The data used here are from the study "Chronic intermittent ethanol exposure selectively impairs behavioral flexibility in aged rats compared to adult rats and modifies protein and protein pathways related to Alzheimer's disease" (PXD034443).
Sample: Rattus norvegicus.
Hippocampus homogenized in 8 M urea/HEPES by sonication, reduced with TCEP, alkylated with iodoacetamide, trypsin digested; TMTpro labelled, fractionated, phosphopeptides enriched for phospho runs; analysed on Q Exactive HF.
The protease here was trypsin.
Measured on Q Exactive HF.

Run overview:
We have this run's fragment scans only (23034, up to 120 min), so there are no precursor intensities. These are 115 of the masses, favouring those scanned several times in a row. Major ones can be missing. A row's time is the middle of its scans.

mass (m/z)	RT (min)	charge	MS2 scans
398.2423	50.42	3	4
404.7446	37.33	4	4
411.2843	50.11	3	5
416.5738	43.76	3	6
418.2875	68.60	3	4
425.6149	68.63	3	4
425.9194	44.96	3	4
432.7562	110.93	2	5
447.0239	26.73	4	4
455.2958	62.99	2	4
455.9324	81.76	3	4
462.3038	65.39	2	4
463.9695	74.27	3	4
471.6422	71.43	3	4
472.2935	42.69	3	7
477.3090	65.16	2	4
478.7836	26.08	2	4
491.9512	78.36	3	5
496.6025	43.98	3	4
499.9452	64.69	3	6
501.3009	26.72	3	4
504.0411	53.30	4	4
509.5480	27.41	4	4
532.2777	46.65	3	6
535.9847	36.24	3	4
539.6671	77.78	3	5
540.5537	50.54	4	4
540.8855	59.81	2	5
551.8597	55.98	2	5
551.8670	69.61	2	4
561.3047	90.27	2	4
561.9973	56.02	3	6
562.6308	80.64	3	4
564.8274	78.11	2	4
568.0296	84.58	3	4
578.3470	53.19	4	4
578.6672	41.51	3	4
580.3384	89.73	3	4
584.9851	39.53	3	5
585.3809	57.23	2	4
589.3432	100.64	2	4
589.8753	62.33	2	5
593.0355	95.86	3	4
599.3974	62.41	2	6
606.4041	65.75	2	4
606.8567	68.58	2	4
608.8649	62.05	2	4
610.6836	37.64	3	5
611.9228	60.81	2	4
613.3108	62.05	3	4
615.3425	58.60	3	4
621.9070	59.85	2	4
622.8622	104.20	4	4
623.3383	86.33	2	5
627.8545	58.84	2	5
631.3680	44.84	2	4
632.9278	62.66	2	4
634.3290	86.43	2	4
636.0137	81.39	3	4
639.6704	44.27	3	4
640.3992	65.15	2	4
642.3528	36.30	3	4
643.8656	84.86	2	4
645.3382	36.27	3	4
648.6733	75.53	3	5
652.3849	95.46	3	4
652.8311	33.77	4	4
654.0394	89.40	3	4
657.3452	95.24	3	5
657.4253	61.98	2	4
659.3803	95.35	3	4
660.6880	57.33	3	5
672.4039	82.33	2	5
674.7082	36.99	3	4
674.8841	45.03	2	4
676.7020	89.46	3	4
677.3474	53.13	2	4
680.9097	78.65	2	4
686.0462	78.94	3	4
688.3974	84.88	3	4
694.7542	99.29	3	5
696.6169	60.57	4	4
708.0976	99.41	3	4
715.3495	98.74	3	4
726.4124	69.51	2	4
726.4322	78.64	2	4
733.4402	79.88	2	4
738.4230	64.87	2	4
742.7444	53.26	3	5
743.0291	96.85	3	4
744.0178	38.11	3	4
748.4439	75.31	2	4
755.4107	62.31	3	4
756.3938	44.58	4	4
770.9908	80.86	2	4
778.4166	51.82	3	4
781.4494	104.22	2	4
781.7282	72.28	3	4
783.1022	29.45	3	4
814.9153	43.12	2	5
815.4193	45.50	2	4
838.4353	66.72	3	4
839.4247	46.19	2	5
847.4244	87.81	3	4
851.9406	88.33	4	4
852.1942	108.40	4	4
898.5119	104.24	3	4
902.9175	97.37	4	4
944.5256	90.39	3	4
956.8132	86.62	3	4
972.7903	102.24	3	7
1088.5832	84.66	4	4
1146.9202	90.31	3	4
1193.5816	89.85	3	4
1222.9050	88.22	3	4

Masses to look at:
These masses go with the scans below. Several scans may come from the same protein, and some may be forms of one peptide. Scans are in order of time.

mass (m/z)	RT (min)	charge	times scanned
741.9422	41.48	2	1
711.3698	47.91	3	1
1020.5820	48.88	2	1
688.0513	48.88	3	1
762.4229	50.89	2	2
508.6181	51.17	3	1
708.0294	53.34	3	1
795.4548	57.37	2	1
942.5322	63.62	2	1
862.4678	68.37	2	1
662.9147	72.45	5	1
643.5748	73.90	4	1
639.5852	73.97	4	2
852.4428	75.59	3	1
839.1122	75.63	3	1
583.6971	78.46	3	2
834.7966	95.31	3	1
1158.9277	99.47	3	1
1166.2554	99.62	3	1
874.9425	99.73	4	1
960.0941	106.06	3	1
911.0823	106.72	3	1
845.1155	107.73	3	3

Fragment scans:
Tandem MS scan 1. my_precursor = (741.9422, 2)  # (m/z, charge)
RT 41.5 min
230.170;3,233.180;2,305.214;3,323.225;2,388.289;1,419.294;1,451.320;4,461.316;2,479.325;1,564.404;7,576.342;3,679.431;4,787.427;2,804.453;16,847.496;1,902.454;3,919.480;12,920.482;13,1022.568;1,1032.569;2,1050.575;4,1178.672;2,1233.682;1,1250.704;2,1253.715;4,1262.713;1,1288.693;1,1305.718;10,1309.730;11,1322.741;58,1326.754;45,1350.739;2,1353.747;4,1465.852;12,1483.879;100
What each peak is: y1 451.320, y2 564.404, y3 679.431, y6 1022.568, b1 461.316, b2 576.342, b4 804.453, b5 919.480, b6 1032.569, b4-NH3 787.427, b5-NH3 902.454, whole tag 305.214, b5 iso1 920.482
Potential peptides: {"(+304.21)-RDLDDLK(+304.21)": 0.99}

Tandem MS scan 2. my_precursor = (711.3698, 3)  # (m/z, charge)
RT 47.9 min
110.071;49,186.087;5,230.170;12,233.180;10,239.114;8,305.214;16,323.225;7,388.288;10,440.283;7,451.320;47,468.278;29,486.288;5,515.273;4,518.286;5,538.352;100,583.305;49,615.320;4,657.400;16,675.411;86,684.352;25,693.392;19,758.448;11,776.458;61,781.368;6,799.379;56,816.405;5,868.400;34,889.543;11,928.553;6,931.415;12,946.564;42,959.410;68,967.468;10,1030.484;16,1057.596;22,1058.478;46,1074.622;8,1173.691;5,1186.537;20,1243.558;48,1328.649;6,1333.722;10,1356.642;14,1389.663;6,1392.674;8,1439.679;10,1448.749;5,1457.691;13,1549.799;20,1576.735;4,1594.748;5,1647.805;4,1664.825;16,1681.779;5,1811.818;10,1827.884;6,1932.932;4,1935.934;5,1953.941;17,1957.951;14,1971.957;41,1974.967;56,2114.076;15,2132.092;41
What each peak is: y1 451.320, y2 538.352, y3 675.411, y4 776.458, y5 889.543, y6 946.564, y7 1074.622, y8 1173.691, y9 1333.722, y10 1448.749, y11 1549.799, y12 1664.825, b1 468.278, b2 583.305, b3 684.352, b4 799.379, b5 959.410, b6 1058.478, b7 1186.537, b8 1243.558, b9 1356.642, b10 1457.691, b11 1594.748, b12 1681.779, y3-H2O 657.400, y4-H2O 758.448, y6-H2O 928.553, y7-NH3 1057.596, y12-NH3 1647.805, b4-H2O 781.368, b10-H2O 1439.679, b11-H2O 1576.735, a1 440.283, a5 931.415, a6 1030.484, a9 1328.649, precursor 2132.092, int(QG) 186.087, int(TH) 239.114, Imm-H 110.071, whole tag 305.214
Potential peptides: {"(+304.21)-YN(+0.98)TDC(+57.02)VQGLTHSK(+304.21)": 0.99}

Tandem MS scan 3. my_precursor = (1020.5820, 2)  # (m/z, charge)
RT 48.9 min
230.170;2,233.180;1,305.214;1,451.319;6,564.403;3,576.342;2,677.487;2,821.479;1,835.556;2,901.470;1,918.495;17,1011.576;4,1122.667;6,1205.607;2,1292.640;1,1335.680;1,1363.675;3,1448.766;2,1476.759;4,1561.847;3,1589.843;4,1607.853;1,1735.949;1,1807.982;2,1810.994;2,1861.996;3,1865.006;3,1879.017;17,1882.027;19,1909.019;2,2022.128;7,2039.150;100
What each peak is: y1 451.319, y2 564.403, y3 677.487, y5 835.556, y8 1122.667, b2 576.342, b6 918.495, b9 1205.607, b10 1292.640, b11 1363.675, b12 1476.759, b13 1589.843, y13-H2O 1561.847, b6-NH3 901.470, a11 1335.680, a12 1448.766, precursor-H2O 2+ 1011.576, whole tag 305.214
Potential peptides: {"(+304.21)-RDVAGDASESALLK(+304.21)": 0.99}

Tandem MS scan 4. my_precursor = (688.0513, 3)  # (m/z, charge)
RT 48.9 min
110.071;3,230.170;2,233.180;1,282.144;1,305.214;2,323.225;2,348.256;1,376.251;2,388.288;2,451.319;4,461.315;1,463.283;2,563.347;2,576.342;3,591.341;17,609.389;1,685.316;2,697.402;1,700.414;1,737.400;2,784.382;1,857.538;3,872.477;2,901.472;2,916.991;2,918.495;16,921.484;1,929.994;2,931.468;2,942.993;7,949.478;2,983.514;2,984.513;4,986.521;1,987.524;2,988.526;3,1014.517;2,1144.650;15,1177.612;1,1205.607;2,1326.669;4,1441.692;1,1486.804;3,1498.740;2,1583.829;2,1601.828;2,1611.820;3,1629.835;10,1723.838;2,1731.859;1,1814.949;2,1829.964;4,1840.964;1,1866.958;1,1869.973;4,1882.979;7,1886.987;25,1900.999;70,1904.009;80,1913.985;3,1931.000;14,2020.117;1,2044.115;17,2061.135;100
What each peak is: -
Potential peptides: no confident match

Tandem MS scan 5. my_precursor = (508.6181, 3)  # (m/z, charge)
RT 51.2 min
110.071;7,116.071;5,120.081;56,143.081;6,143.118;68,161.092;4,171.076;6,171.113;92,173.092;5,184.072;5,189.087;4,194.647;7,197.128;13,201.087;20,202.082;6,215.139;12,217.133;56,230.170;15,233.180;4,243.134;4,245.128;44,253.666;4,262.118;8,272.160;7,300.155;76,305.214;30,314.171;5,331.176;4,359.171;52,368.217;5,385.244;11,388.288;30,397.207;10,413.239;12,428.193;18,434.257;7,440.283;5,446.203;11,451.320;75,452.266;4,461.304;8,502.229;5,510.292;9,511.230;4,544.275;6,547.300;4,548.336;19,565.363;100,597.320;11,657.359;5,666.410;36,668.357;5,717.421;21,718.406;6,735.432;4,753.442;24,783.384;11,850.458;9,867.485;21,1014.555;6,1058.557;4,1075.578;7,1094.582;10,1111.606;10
What each peak is: y1 451.320, y2 565.363, y3 666.410, y4 753.442, y5 867.485, y6 1014.555, y7 1111.606, b2 171.113, b3 300.155, b4 413.239, b5 510.292, b6 657.359, y2-NH3 548.336, y4-H2O 735.432, y4-H2O 2+ 368.217, y5-NH3 850.458, y7-NH3 1094.582, y7-H2O 2+ 547.300, a2 143.118, a3 272.160, a4 385.244, int(ST-CO) 161.092, int(ST-H2O) 171.076, int(AE-CO) 173.092, int(NS-H2O) 184.072, int(ST) 189.087, int(AE) 201.087, int(NS) 202.082, int(EI-CO) 215.139, int(PF-CO) 217.133, int(EI) 243.134, int(PF) 245.128, int(FN) 262.118, int(AEI) 314.171, int(PFN) 359.171, int(PFNS) 446.203, Imm-F 120.081, whole tag 305.214
Potential peptides: {"VAEIPFNSTNK(+304.21)": 0.99}

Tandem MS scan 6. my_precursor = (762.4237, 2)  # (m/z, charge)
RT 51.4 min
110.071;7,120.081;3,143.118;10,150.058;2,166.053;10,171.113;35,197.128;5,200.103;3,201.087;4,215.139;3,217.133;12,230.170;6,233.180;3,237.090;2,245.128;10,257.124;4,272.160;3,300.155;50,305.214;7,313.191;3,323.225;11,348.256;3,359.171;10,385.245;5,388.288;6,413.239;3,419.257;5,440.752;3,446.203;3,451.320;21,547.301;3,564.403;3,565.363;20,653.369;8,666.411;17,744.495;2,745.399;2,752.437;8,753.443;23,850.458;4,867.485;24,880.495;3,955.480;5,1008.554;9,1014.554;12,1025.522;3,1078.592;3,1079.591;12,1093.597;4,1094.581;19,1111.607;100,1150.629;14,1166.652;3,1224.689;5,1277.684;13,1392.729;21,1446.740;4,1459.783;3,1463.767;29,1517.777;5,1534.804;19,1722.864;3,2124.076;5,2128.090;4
Same neutral mass as scan 5, at another charge and at about the same time. Shared peaks include that scan's b4, y1, y2, y3, y4, y5, y6 and y7.
What each peak is: y1 451.320, y2 565.363, y3 666.411, y4 753.443, y5 867.485, y6 1014.554, y7 1111.607, y8 1224.689, b2 171.113, b3 300.155, b4 413.239, y5-NH3 850.458, y7-H2O 1093.597, y7-NH3 1094.581, y7-H2O 2+ 547.301, a2 143.118, a3 272.160, a4 385.245, int(AE) 201.087, int(PF-CO) 217.133, int(PF) 245.128, int(PFN) 359.171, int(PFNS) 446.203, Imm-F 120.081, whole tag 305.214
Potential peptides: {"VAEIPFNSTNK(+304.21)": 0.99}

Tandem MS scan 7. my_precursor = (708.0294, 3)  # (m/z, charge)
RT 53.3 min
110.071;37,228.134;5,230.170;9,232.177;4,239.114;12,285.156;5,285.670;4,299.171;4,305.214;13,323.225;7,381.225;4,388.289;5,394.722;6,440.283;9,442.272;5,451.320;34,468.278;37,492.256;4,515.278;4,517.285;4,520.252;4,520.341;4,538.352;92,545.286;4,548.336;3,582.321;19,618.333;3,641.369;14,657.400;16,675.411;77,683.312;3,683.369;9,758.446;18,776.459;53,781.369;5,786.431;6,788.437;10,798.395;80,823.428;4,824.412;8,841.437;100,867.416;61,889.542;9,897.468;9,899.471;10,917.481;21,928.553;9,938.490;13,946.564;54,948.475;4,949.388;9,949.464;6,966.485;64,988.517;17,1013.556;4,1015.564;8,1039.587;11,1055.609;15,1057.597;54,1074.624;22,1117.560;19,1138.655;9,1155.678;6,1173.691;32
Against scan 2, this peptide measures about 10.02 Da lighter. Shared peaks include that scan's y1, y2, y3, y4, y5, y6, y7 and y8. Shifted by that mass: that scan's b5 to 949.388.
What each peak is: y1 451.320, y2 538.352, y3 675.411, y4 776.459, y5 889.542, y6 946.564, y7 1074.624, y8 1173.691, b1 468.278, b2 582.321, b3 683.369, b4 798.395, b5 949.388, y2-H2O 520.341, y3-H2O 657.400, y4-H2O 758.446, y6-H2O 928.553, y7-NH3 1057.597, y8-H2O 1155.678, b4-NH3 781.369, a1 440.283, int(VQ) 228.134, int(TH) 239.114, int(VQG) 285.156, int(QGL) 299.171, Imm-H 110.071, whole tag 305.214
Potential peptides: {"(+304.21)-YNTDC(+47.98)VQGLTHSK(+304.21)": 0.90}

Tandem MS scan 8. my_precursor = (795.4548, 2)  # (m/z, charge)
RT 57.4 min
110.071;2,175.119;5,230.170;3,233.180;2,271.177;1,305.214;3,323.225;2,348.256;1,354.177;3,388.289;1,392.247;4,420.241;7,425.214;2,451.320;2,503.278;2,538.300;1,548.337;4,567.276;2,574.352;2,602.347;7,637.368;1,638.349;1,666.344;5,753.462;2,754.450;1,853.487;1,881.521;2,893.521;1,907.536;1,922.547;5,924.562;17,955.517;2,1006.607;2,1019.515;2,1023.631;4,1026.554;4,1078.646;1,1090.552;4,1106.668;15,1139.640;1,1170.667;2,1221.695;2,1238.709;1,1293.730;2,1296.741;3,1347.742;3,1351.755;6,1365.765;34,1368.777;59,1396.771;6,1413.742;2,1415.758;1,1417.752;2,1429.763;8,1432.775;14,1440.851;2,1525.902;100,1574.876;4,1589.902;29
What each peak is: y1 175.119, y8 924.562, y9 1023.631, y10 1170.667, b1 420.241, b2 567.276, b3 666.344, b6 1019.515, b7 1090.552, y2-NH3 271.177, y8-NH3 907.536, y9-NH3 1006.607, y10-CH4SO 1106.668, b2-CH4SO 503.278, b3-CH4SO 602.347, b6-CH4SO 955.517, b7-CH4SO 1026.554, b8-CH4SO 1139.640, b9-CH4SO 1238.709, a1 392.247, a3 638.349, precursor 1589.902, whole tag 305.214
Potential peptides: {"(+304.21)-N(+0.98)M(+15.99)VPQQALVIR": 0.80}

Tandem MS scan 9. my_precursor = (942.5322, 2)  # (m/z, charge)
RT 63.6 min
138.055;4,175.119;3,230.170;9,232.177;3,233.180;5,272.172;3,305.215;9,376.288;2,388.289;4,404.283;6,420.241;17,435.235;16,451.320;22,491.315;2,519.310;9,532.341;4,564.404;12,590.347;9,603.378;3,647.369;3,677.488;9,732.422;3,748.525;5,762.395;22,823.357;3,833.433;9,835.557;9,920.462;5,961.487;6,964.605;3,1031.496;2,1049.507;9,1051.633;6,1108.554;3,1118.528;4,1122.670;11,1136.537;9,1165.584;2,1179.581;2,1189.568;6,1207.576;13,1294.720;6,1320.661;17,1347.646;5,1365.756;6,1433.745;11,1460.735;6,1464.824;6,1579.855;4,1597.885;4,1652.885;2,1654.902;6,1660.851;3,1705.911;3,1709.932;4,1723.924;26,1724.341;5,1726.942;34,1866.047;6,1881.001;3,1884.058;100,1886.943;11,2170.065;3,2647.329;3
Against scan 3, this peptide measures about 156.10 Da lighter. Recurring here: that scan's y1, y2, y3, y5 and y8. Moved by the same mass: scan 3's b2 to 420.241 (b1 here), b6 to 762.395 (b5 here), b9 to 1049.507 (b8 here), b10 to 1136.537 (b9 here), b11 to 1207.576 (b10 here).
What each peak is: y1 451.320, y2 564.404, y3 677.488, y4 748.525, y5 835.557, y6 964.605, y7 1051.633, y8 1122.670, y10 1294.720, y11 1365.756, y12 1464.824, b1 420.241, b2 519.310, b3 590.347, b4 647.369, b5 762.395, b6 833.433, b7 920.462, b8 1049.507, b9 1136.537, b10 1207.576, b11 1320.661, b12 1433.745, b8-H2O 1031.496, b9-H2O 1118.528, b10-H2O 1189.568, a2 491.315, a10 1179.581, precursor 1884.058, whole tag 305.215
Potential peptides: {"(+304.21)-DVAGDASESALLK(+304.21)": 0.99}

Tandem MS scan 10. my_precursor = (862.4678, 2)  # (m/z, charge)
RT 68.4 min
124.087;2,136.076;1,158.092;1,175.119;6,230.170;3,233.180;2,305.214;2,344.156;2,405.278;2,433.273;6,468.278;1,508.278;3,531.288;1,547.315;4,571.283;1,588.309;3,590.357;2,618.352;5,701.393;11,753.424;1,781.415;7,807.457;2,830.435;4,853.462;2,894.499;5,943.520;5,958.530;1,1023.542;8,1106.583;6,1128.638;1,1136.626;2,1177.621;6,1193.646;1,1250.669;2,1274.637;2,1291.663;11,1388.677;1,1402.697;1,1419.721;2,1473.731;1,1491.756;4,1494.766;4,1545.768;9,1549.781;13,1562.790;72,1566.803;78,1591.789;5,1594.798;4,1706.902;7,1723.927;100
What each peak is: y1 175.119, y5 531.288, y6 588.309, y7 701.393, y8 830.435, y9 943.520, y10 1106.583, y11 1177.621, y12 1291.663, b1 433.273, b2 547.315, b3 618.352, b4 781.415, b5 894.499, b6 1023.542, b7 1136.626, b8 1193.646, b9 1250.669, y1-NH3 158.092, y3-NH3 344.156, y6-NH3 571.283, y12-NH3 1274.637, a1 405.278, a3 590.357, a4 753.424, precursor-H2O 2+ 853.462, precursor 1723.927, Imm-Y 136.076, whole tag 305.214
Potential peptides: {"(+304.21)-QNAYLELGGLGER": 0.50, "(+304.21)-QNAYIELGGLGER": 0.50}
The I/L forms fit the peaks equally well.

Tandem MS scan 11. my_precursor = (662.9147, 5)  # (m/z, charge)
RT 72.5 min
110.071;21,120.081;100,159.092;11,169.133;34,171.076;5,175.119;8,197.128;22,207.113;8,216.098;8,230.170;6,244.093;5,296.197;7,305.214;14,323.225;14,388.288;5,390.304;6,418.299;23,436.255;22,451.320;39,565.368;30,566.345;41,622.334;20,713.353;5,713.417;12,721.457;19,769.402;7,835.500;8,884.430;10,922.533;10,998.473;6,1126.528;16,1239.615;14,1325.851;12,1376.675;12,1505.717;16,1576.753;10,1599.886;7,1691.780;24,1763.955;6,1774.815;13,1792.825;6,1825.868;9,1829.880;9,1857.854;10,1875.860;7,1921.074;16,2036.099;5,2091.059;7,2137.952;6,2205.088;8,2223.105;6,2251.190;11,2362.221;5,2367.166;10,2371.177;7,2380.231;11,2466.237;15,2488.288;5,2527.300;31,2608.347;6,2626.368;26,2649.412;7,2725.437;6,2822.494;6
What each peak is: y1 451.320, y2 566.345, y3 713.417, b1 436.255, b2 622.334, b3 769.402, b4 884.430, b5 998.473, b6 1126.528, b7 1239.615, b8 1376.675, b9 1505.717, b10 1576.753, b11 1691.780, b12 1792.825, b15 2137.952, b12-H2O 1774.815, b13-H2O 1875.860, int(QS) 216.098, int(DQ) 244.093, Imm-H 110.071, Imm-F 120.081, Imm-W 159.092, whole tag 305.214
Potential peptides: {"(+304.21)-MWFDNQIHEADTTEDQSGTSFDK(+304.21)": 0.99}

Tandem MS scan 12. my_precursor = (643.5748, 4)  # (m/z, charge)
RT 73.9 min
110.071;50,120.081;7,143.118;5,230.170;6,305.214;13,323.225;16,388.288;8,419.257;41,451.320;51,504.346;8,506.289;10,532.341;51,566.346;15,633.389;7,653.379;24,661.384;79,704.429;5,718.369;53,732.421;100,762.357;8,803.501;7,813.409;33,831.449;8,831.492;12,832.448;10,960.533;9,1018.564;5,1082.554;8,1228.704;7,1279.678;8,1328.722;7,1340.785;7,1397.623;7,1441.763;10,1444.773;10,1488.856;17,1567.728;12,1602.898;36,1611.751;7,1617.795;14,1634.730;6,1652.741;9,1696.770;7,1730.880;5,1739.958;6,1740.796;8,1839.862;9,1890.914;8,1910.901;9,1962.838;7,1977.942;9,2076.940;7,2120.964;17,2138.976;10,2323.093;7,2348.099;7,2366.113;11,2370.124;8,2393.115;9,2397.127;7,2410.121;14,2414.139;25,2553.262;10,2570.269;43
What each peak is: -
Potential peptides: unidentified

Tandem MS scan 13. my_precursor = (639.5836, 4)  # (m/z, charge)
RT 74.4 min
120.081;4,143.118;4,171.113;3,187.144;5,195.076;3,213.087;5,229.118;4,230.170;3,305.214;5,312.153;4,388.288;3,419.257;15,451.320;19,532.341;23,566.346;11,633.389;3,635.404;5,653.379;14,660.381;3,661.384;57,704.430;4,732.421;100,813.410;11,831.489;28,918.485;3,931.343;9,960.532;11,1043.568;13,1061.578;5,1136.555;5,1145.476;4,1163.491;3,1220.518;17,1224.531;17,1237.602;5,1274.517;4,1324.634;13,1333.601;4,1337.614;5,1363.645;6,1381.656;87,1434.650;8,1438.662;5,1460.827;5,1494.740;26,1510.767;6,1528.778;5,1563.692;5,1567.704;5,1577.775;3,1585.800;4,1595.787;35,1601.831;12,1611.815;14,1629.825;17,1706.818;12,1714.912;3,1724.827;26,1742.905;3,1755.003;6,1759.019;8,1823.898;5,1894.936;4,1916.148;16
What each peak is: -
Potential peptides: no confident match

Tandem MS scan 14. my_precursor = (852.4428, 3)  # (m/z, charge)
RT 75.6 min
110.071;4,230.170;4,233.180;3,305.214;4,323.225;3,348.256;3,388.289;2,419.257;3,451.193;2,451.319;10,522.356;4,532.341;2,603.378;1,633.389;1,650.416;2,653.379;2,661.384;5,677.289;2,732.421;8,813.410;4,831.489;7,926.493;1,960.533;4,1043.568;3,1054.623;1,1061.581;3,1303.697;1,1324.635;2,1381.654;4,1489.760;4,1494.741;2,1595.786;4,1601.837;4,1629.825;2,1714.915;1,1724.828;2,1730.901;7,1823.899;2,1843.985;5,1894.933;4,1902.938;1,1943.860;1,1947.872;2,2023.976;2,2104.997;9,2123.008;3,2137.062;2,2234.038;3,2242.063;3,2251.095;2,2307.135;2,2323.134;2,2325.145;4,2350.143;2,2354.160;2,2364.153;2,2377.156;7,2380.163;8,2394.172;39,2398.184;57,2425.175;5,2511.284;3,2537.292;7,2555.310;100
What each peak is: -
Potential peptides: unknown

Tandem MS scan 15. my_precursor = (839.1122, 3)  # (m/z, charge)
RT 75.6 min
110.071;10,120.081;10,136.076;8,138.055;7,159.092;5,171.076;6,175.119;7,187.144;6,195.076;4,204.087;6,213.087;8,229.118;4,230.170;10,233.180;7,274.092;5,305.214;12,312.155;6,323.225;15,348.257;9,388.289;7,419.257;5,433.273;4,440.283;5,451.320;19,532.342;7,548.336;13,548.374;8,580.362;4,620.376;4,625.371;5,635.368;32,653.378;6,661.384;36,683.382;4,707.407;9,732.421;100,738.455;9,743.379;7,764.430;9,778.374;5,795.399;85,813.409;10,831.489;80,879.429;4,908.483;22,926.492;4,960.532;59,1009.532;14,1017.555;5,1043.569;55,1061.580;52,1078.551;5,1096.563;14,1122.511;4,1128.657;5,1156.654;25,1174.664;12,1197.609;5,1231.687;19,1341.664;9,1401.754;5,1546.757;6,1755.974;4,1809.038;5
What each peak is: -
Potential peptides: no reliable match

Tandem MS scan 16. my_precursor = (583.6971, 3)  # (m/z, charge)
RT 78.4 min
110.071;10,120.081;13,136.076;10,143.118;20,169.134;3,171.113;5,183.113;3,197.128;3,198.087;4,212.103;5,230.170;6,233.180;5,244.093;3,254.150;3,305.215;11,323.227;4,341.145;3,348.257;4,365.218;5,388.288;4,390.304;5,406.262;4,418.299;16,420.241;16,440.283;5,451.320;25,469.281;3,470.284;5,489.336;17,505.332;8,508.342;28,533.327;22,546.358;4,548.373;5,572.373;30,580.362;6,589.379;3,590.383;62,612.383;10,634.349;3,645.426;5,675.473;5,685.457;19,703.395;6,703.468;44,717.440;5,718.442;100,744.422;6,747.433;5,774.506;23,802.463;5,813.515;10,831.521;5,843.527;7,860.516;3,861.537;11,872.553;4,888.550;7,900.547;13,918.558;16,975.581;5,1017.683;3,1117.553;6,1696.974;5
What each peak is: y1 451.320, y2 508.342, y4 718.442, y5 831.521, y6 888.550, y7 975.581, b1 418.299, b2 489.336, b3 590.383, b4 703.468, b5 774.506, b6 861.537, b7 918.558, y5-H2O 813.515, b3-H2O 572.373, b4-H2O 685.457, b6-H2O 843.527, b7-H2O 900.547, a1 390.304, a4 675.473, int(GL-CO) 143.118, int(GL) 171.113, whole tag 305.215
Potential peptides: {"(+304.21)-IATLASGLE(-18.01)VGK(+304.21)": 0.90}

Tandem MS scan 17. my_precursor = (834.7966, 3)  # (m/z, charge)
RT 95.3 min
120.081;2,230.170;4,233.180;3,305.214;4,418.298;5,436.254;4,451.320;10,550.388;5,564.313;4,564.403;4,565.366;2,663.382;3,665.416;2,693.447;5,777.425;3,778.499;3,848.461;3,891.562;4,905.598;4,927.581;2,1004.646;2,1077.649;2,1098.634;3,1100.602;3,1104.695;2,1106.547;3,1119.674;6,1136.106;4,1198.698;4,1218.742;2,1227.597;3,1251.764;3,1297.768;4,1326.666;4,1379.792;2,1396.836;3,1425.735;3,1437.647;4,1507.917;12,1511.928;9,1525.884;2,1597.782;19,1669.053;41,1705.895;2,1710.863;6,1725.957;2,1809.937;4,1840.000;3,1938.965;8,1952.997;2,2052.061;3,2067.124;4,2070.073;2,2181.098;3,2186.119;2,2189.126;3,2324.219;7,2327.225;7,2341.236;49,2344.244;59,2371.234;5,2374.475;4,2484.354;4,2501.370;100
What each peak is: -
Potential peptides: none found

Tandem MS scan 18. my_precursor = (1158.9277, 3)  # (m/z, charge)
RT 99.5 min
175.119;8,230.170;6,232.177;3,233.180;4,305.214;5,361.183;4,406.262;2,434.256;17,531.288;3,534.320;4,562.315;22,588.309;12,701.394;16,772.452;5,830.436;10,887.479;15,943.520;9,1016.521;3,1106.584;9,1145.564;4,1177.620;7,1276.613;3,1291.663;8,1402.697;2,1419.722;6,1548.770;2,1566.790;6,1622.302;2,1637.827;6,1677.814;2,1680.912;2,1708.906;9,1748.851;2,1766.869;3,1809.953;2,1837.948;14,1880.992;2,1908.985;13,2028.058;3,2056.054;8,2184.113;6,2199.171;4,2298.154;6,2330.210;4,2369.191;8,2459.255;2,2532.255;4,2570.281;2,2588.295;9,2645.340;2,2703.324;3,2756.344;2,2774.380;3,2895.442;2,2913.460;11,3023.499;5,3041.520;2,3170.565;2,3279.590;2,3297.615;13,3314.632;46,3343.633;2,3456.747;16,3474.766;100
What each peak is: y1 175.119, y3 361.183, y5 531.288, y6 588.309, y7 701.394, y8 830.436, y9 943.520, y10 1106.584, y11 1177.620, y12 1291.663, y13 1419.722, y14 1566.790, y15 1637.827, y16 1766.869, y17 2199.171, y18 2330.210, y19 2459.255, y20 2588.295, y21 2703.324, y23 2913.460, y24 3041.520, b1 434.256, b2 562.315, b4 772.452, b5 887.479, b6 1016.521, b7 1145.564, b8 1276.613, b9 1708.906, b10 1837.948, b11 1908.985, b12 2056.054, b13 2184.113, b14 2298.154, b15 2369.191, b16 2532.255, b17 2645.340, b18 2774.380, y13-NH3 1402.697, y14-H2O 1548.770, y16-H2O 1748.851, y20-H2O 2570.281, y23-H2O 2895.442, y24-H2O 3023.499, a1 406.262, a2 534.320, a9 1680.912, a10 1809.953, a11 1880.992, a12 2028.058, precursor 3474.766, whole tag 305.214
Potential peptides: {"(+304.21)-EQPLDEEMK(+304.21)EAFQNAYLELGGLGER": 0.99}

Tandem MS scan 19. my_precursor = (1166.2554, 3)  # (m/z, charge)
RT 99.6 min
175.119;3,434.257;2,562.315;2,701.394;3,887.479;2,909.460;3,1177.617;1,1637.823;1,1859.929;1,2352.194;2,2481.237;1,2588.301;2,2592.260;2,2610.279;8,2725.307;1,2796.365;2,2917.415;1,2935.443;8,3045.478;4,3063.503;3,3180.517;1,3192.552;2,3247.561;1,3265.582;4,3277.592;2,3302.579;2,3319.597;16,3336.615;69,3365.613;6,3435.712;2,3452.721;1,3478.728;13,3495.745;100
What each peak is: y1 175.119, y7 701.394, y11 1177.617, y15 1637.823, y18 2352.194, y19 2481.237, y20 2610.279, y21 2725.307, y23 2935.443, y24 3063.503, b1 434.257, b2 562.315, b5 887.479, b10 1859.929, b18 2796.365, y20-H2O 2592.260, y23-H2O 2917.415, y24-H2O 3045.478
Potential peptides: {"(+304.21)-EQPLDEEMK(+304.21)EAFQNAYLELGGLGER with a sodium ion in place of a proton (+21.982 Da); the site is not settled": 0.40}

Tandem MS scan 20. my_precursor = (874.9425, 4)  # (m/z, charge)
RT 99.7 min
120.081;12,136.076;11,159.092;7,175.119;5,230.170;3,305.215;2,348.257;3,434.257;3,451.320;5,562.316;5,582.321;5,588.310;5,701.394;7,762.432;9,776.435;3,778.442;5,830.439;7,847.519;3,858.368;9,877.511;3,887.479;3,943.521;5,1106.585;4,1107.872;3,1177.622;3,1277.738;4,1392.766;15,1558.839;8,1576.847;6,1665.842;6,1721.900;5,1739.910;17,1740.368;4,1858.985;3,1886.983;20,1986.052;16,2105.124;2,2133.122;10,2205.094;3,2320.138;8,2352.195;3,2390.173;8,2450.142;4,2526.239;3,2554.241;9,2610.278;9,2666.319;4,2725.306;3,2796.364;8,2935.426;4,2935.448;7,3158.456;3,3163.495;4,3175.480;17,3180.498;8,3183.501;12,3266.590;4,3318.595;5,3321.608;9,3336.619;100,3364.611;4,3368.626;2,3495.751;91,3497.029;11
Against scan 18, this peptide measures about 21.98 Da heavier. The peaks in common include that scan's b5, y1, y6, y7, y8, y9, y10 and y11. Shifted by that mass: scan 18's b14 to 2320.138, b16 to 2554.241, b18 to 2796.364, y18 to 2352.195, y20 to 2610.278.
What each peak is: y1 175.119, y6 588.310, y7 701.394, y8 830.439, y9 943.521, y10 1106.585, y11 1177.622, y18 2352.195, y20 2610.278, y21 2725.306, y23 2935.448, b1 434.257, b2 562.316, b5 887.479, b14 2320.138, b16 2554.241, b18 2796.364, a16 2526.239, Imm-F 120.081, Imm-Y 136.076, whole tag 305.215
Potential peptides: {"(+304.21)-EQPLDEEMK(+304.21)EAFQNAYLELGGLGER with a sodium ion in place of a proton (+21.982 Da); the site is not settled": 0.90}

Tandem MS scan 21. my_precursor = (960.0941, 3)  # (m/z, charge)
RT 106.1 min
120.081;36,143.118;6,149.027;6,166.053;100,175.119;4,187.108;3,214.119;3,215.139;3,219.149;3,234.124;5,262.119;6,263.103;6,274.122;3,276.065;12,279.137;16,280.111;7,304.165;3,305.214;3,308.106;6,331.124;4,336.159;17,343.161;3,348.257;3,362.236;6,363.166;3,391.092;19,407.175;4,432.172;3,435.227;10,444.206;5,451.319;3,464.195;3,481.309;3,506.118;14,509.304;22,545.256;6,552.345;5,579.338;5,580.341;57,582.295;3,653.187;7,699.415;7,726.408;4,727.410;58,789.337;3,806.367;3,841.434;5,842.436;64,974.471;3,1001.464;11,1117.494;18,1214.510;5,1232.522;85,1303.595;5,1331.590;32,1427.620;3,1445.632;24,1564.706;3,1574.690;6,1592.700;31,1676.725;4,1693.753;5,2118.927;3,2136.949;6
What each peak is: y1 166.053, y2 279.137, y3 336.159, y4 435.227, y5 582.295, b1 362.236, b2 509.304, b3 580.341, b4 727.410, b5 842.436, b7 1117.494, b8 1232.522, b9 1331.590, b10 1445.632, b11 1592.700, b12 1693.753, b16 2136.949, y2-CH4SO 215.139, b8-H2O 1214.510, b10-H2O 1427.620, b11-H2O 1574.690, b12-NH3 1676.725, b16-H2O 2118.927, a2 481.309, a3 552.345, a4 699.415, a9 1303.595, a11 1564.706, int(VN) 214.119, int(NF-CO) 234.124, int(NF) 262.119, int(FD) 263.103, int(LC(+57.02)) 274.122, int(DC(+57.02)) 276.065, int(C(+57.02)F-CO) 280.111, int(FVG) 304.165, int(C(+57.02)F) 308.106, int(TDN) 331.124, int(DNL) 343.161, int(NFT) 363.166, int(DC(+57.02)D) 391.092, int(C(+57.02)FV) 407.175, int(TTDN) 432.172, int(TDNL) 444.206, int(C(+57.02)FVG) 464.195, int(DC(+57.02)DD) 506.118, Imm-F 120.081, whole tag 305.214
Potential peptides: {"(+304.21)-GFAFDC(+57.02)DDVNFTTDNLC(+57.02)FVGLM(+15.99)": 0.99}

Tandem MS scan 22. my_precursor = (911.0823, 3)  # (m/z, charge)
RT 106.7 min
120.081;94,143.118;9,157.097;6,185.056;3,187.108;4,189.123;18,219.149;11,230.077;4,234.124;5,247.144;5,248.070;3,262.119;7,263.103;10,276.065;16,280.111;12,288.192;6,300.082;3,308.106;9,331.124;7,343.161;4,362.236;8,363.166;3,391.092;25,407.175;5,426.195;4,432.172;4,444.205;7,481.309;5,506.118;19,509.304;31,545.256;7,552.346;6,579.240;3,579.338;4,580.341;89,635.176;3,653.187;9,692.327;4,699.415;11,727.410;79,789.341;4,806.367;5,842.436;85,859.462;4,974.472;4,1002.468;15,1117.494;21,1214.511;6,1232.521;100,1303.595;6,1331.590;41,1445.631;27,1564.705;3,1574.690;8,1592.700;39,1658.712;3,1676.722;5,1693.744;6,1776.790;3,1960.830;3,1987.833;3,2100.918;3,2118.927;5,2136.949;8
Against scan 21, this peptide measures about 147.04 Da lighter. Shared peaks include scan 21's b5, b7, b8, b9, b10, b11, b12 and b16. Shifted by that mass: scan 21's y3 to 189.123 (y2 here), y4 to 288.192 (y3 here).
What each peak is: y2 189.123, y3 288.192, b1 362.236, b2 509.304, b3 580.341, b4 727.410, b5 842.436, b6 1002.468, b7 1117.494, b8 1232.521, b9 1331.590, b10 1445.631, b11 1592.700, b12 1693.744, b16 2136.949, b8-H2O 1214.511, b11-H2O 1574.690, b12-NH3 1676.722, b13-H2O 1776.790, b16-H2O 2118.927, a2 481.309, a3 552.346, a4 699.415, a6 974.472, a9 1303.595, a11 1564.705, int(VG) 157.097, int(FV-CO) 219.149, int(DN) 230.077, int(NF-CO) 234.124, int(FV) 247.144, int(DC(+57.02)-CO) 248.070, int(NF) 262.119, int(FD) 263.103, int(DC(+57.02)) 276.065, int(C(+57.02)F-CO) 280.111, int(C(+57.02)F) 308.106, int(TDN) 331.124, int(DNL) 343.161, int(NFT) 363.166, int(DC(+57.02)D) 391.092, int(C(+57.02)FV) 407.175, int(TTDN) 432.172, int(TDNL) 444.205, int(DC(+57.02)DD) 506.118, Imm-F 120.081
Potential peptides: {"(+304.21)-GFAFDC(+57.02)DDVNFTTDNLC(+57.02)FVGL": 0.99}

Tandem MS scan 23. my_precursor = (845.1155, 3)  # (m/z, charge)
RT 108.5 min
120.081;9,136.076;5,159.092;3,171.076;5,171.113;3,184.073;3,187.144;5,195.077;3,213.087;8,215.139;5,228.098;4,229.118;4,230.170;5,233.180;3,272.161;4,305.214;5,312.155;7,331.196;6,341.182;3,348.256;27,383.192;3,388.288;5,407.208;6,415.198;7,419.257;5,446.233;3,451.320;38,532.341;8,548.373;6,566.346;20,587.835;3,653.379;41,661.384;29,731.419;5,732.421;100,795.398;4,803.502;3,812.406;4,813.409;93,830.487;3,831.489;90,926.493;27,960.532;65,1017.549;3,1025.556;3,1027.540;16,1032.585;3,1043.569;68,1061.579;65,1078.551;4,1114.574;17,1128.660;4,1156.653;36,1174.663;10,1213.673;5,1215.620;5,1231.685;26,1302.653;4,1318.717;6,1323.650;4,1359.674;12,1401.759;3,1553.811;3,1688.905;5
What each peak is: y1 451.320, y2 566.346, y3 653.379, y4 813.409, y4 2+ 407.208, y5 926.493, y6 1027.540, y7 1114.574, y8 1215.620, y9 1302.653, y10 1359.674, b1 419.257, b2 532.341, b3 661.384, b4 732.421, b5 831.489, b6 960.532, b7 1061.579, b8 1174.663, b9 1231.685, b10 1318.717, y4-H2O 795.398, b7-H2O 1043.569, b8-H2O 1156.653, b9-H2O 1213.673, b11-H2O 1401.759, int(AV) 171.113, int(TL-CO) 187.144, int(TL) 215.139, int(VE) 229.118, int(TLG) 272.161, whole tag 305.214
Potential peptides: {"(+304.21)-NLEAVETLGSTSTIC(+57.02)SDK(+304.21)": 0.99}

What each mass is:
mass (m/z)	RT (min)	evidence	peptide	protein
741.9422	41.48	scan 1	(+304.21)-RDLDDLK(+304.21)	Atp1a3
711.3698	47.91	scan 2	(+304.21)-YN(+0.98)TDC(+57.02)VQGLTHSK(+304.21)	Atp1a3
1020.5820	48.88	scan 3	(+304.21)-RDVAGDASESALLK(+304.21)	Atp1a3
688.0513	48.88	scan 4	unlabelled	-
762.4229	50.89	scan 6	VAEIPFNSTNK(+304.21)	Atp1a3 (or a close relative)
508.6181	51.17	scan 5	VAEIPFNSTNK(+304.21)	Atp1a3 (or a close relative)
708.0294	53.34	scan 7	(+304.21)-YNTDC(+47.98)VQGLTHSK(+304.21)	Atp1a3
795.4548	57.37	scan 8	(+304.21)-N(+0.98)M(+15.99)VPQQALVIR (uncertain)	Atp1a3 (or a close relative), if the peptide is right
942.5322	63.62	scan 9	(+304.21)-DVAGDASESALLK(+304.21)	Atp1a3
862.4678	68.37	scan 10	(+304.21)-QNAYLELGGLGER (I or L uncertain)	Atp1a3 (or a close relative)
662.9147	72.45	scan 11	(+304.21)-MWFDNQIHEADTTEDQSGTSFDK(+304.21)	Atp1a3
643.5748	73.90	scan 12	unlabelled	-
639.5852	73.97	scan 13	unlabelled	-
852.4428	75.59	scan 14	unlabelled	-
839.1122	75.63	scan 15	unlabelled	-
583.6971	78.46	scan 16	(+304.21)-IATLASGLE(-18.01)VGK(+304.21)	Atp1a3
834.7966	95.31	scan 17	unlabelled	-
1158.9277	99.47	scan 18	(+304.21)-EQPLDEEMK(+304.21)EAFQNAYLELGGLGER	Atp1a3
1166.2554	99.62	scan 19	(+304.21)-EQPLDEEMK(+304.21)EAFQNAYLELGGLGER + a sodium ion in place of a proton (+21.982 Da) (site open) (only a guess)	Atp1a3, if the peptide is right
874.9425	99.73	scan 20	(+304.21)-EQPLDEEMK(+304.21)EAFQNAYLELGGLGER + a sodium ion in place of a proton (+21.982 Da) (site open)	Atp1a3
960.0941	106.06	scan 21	(+304.21)-GFAFDC(+57.02)DDVNFTTDNLC(+57.02)FVGLM(+15.99)	Atp1a3
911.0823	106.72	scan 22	(+304.21)-GFAFDC(+57.02)DDVNFTTDNLC(+57.02)FVGL	Atp1a3
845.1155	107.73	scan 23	(+304.21)-NLEAVETLGSTSTIC(+57.02)SDK(+304.21)	Atp1a3 (or a close relative)

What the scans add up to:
- Scans 1, 2, 3, 5, 6, 7, 9, 10, 11, 16, 18, 20, 21, 22 and 23: 12 peptides of Sodium/potassium-transporting ATPase subunit alpha-3 (Atp1a3, P06687). These scans cover residues 20-26, 45-57, 260-271, 350-367, 381-403, 435-448, 467-477, 517-541 and 558-579 of its 1013 residues. 3 of the peptides could also come from a close relative. Scans 8 and 19 may belong here too.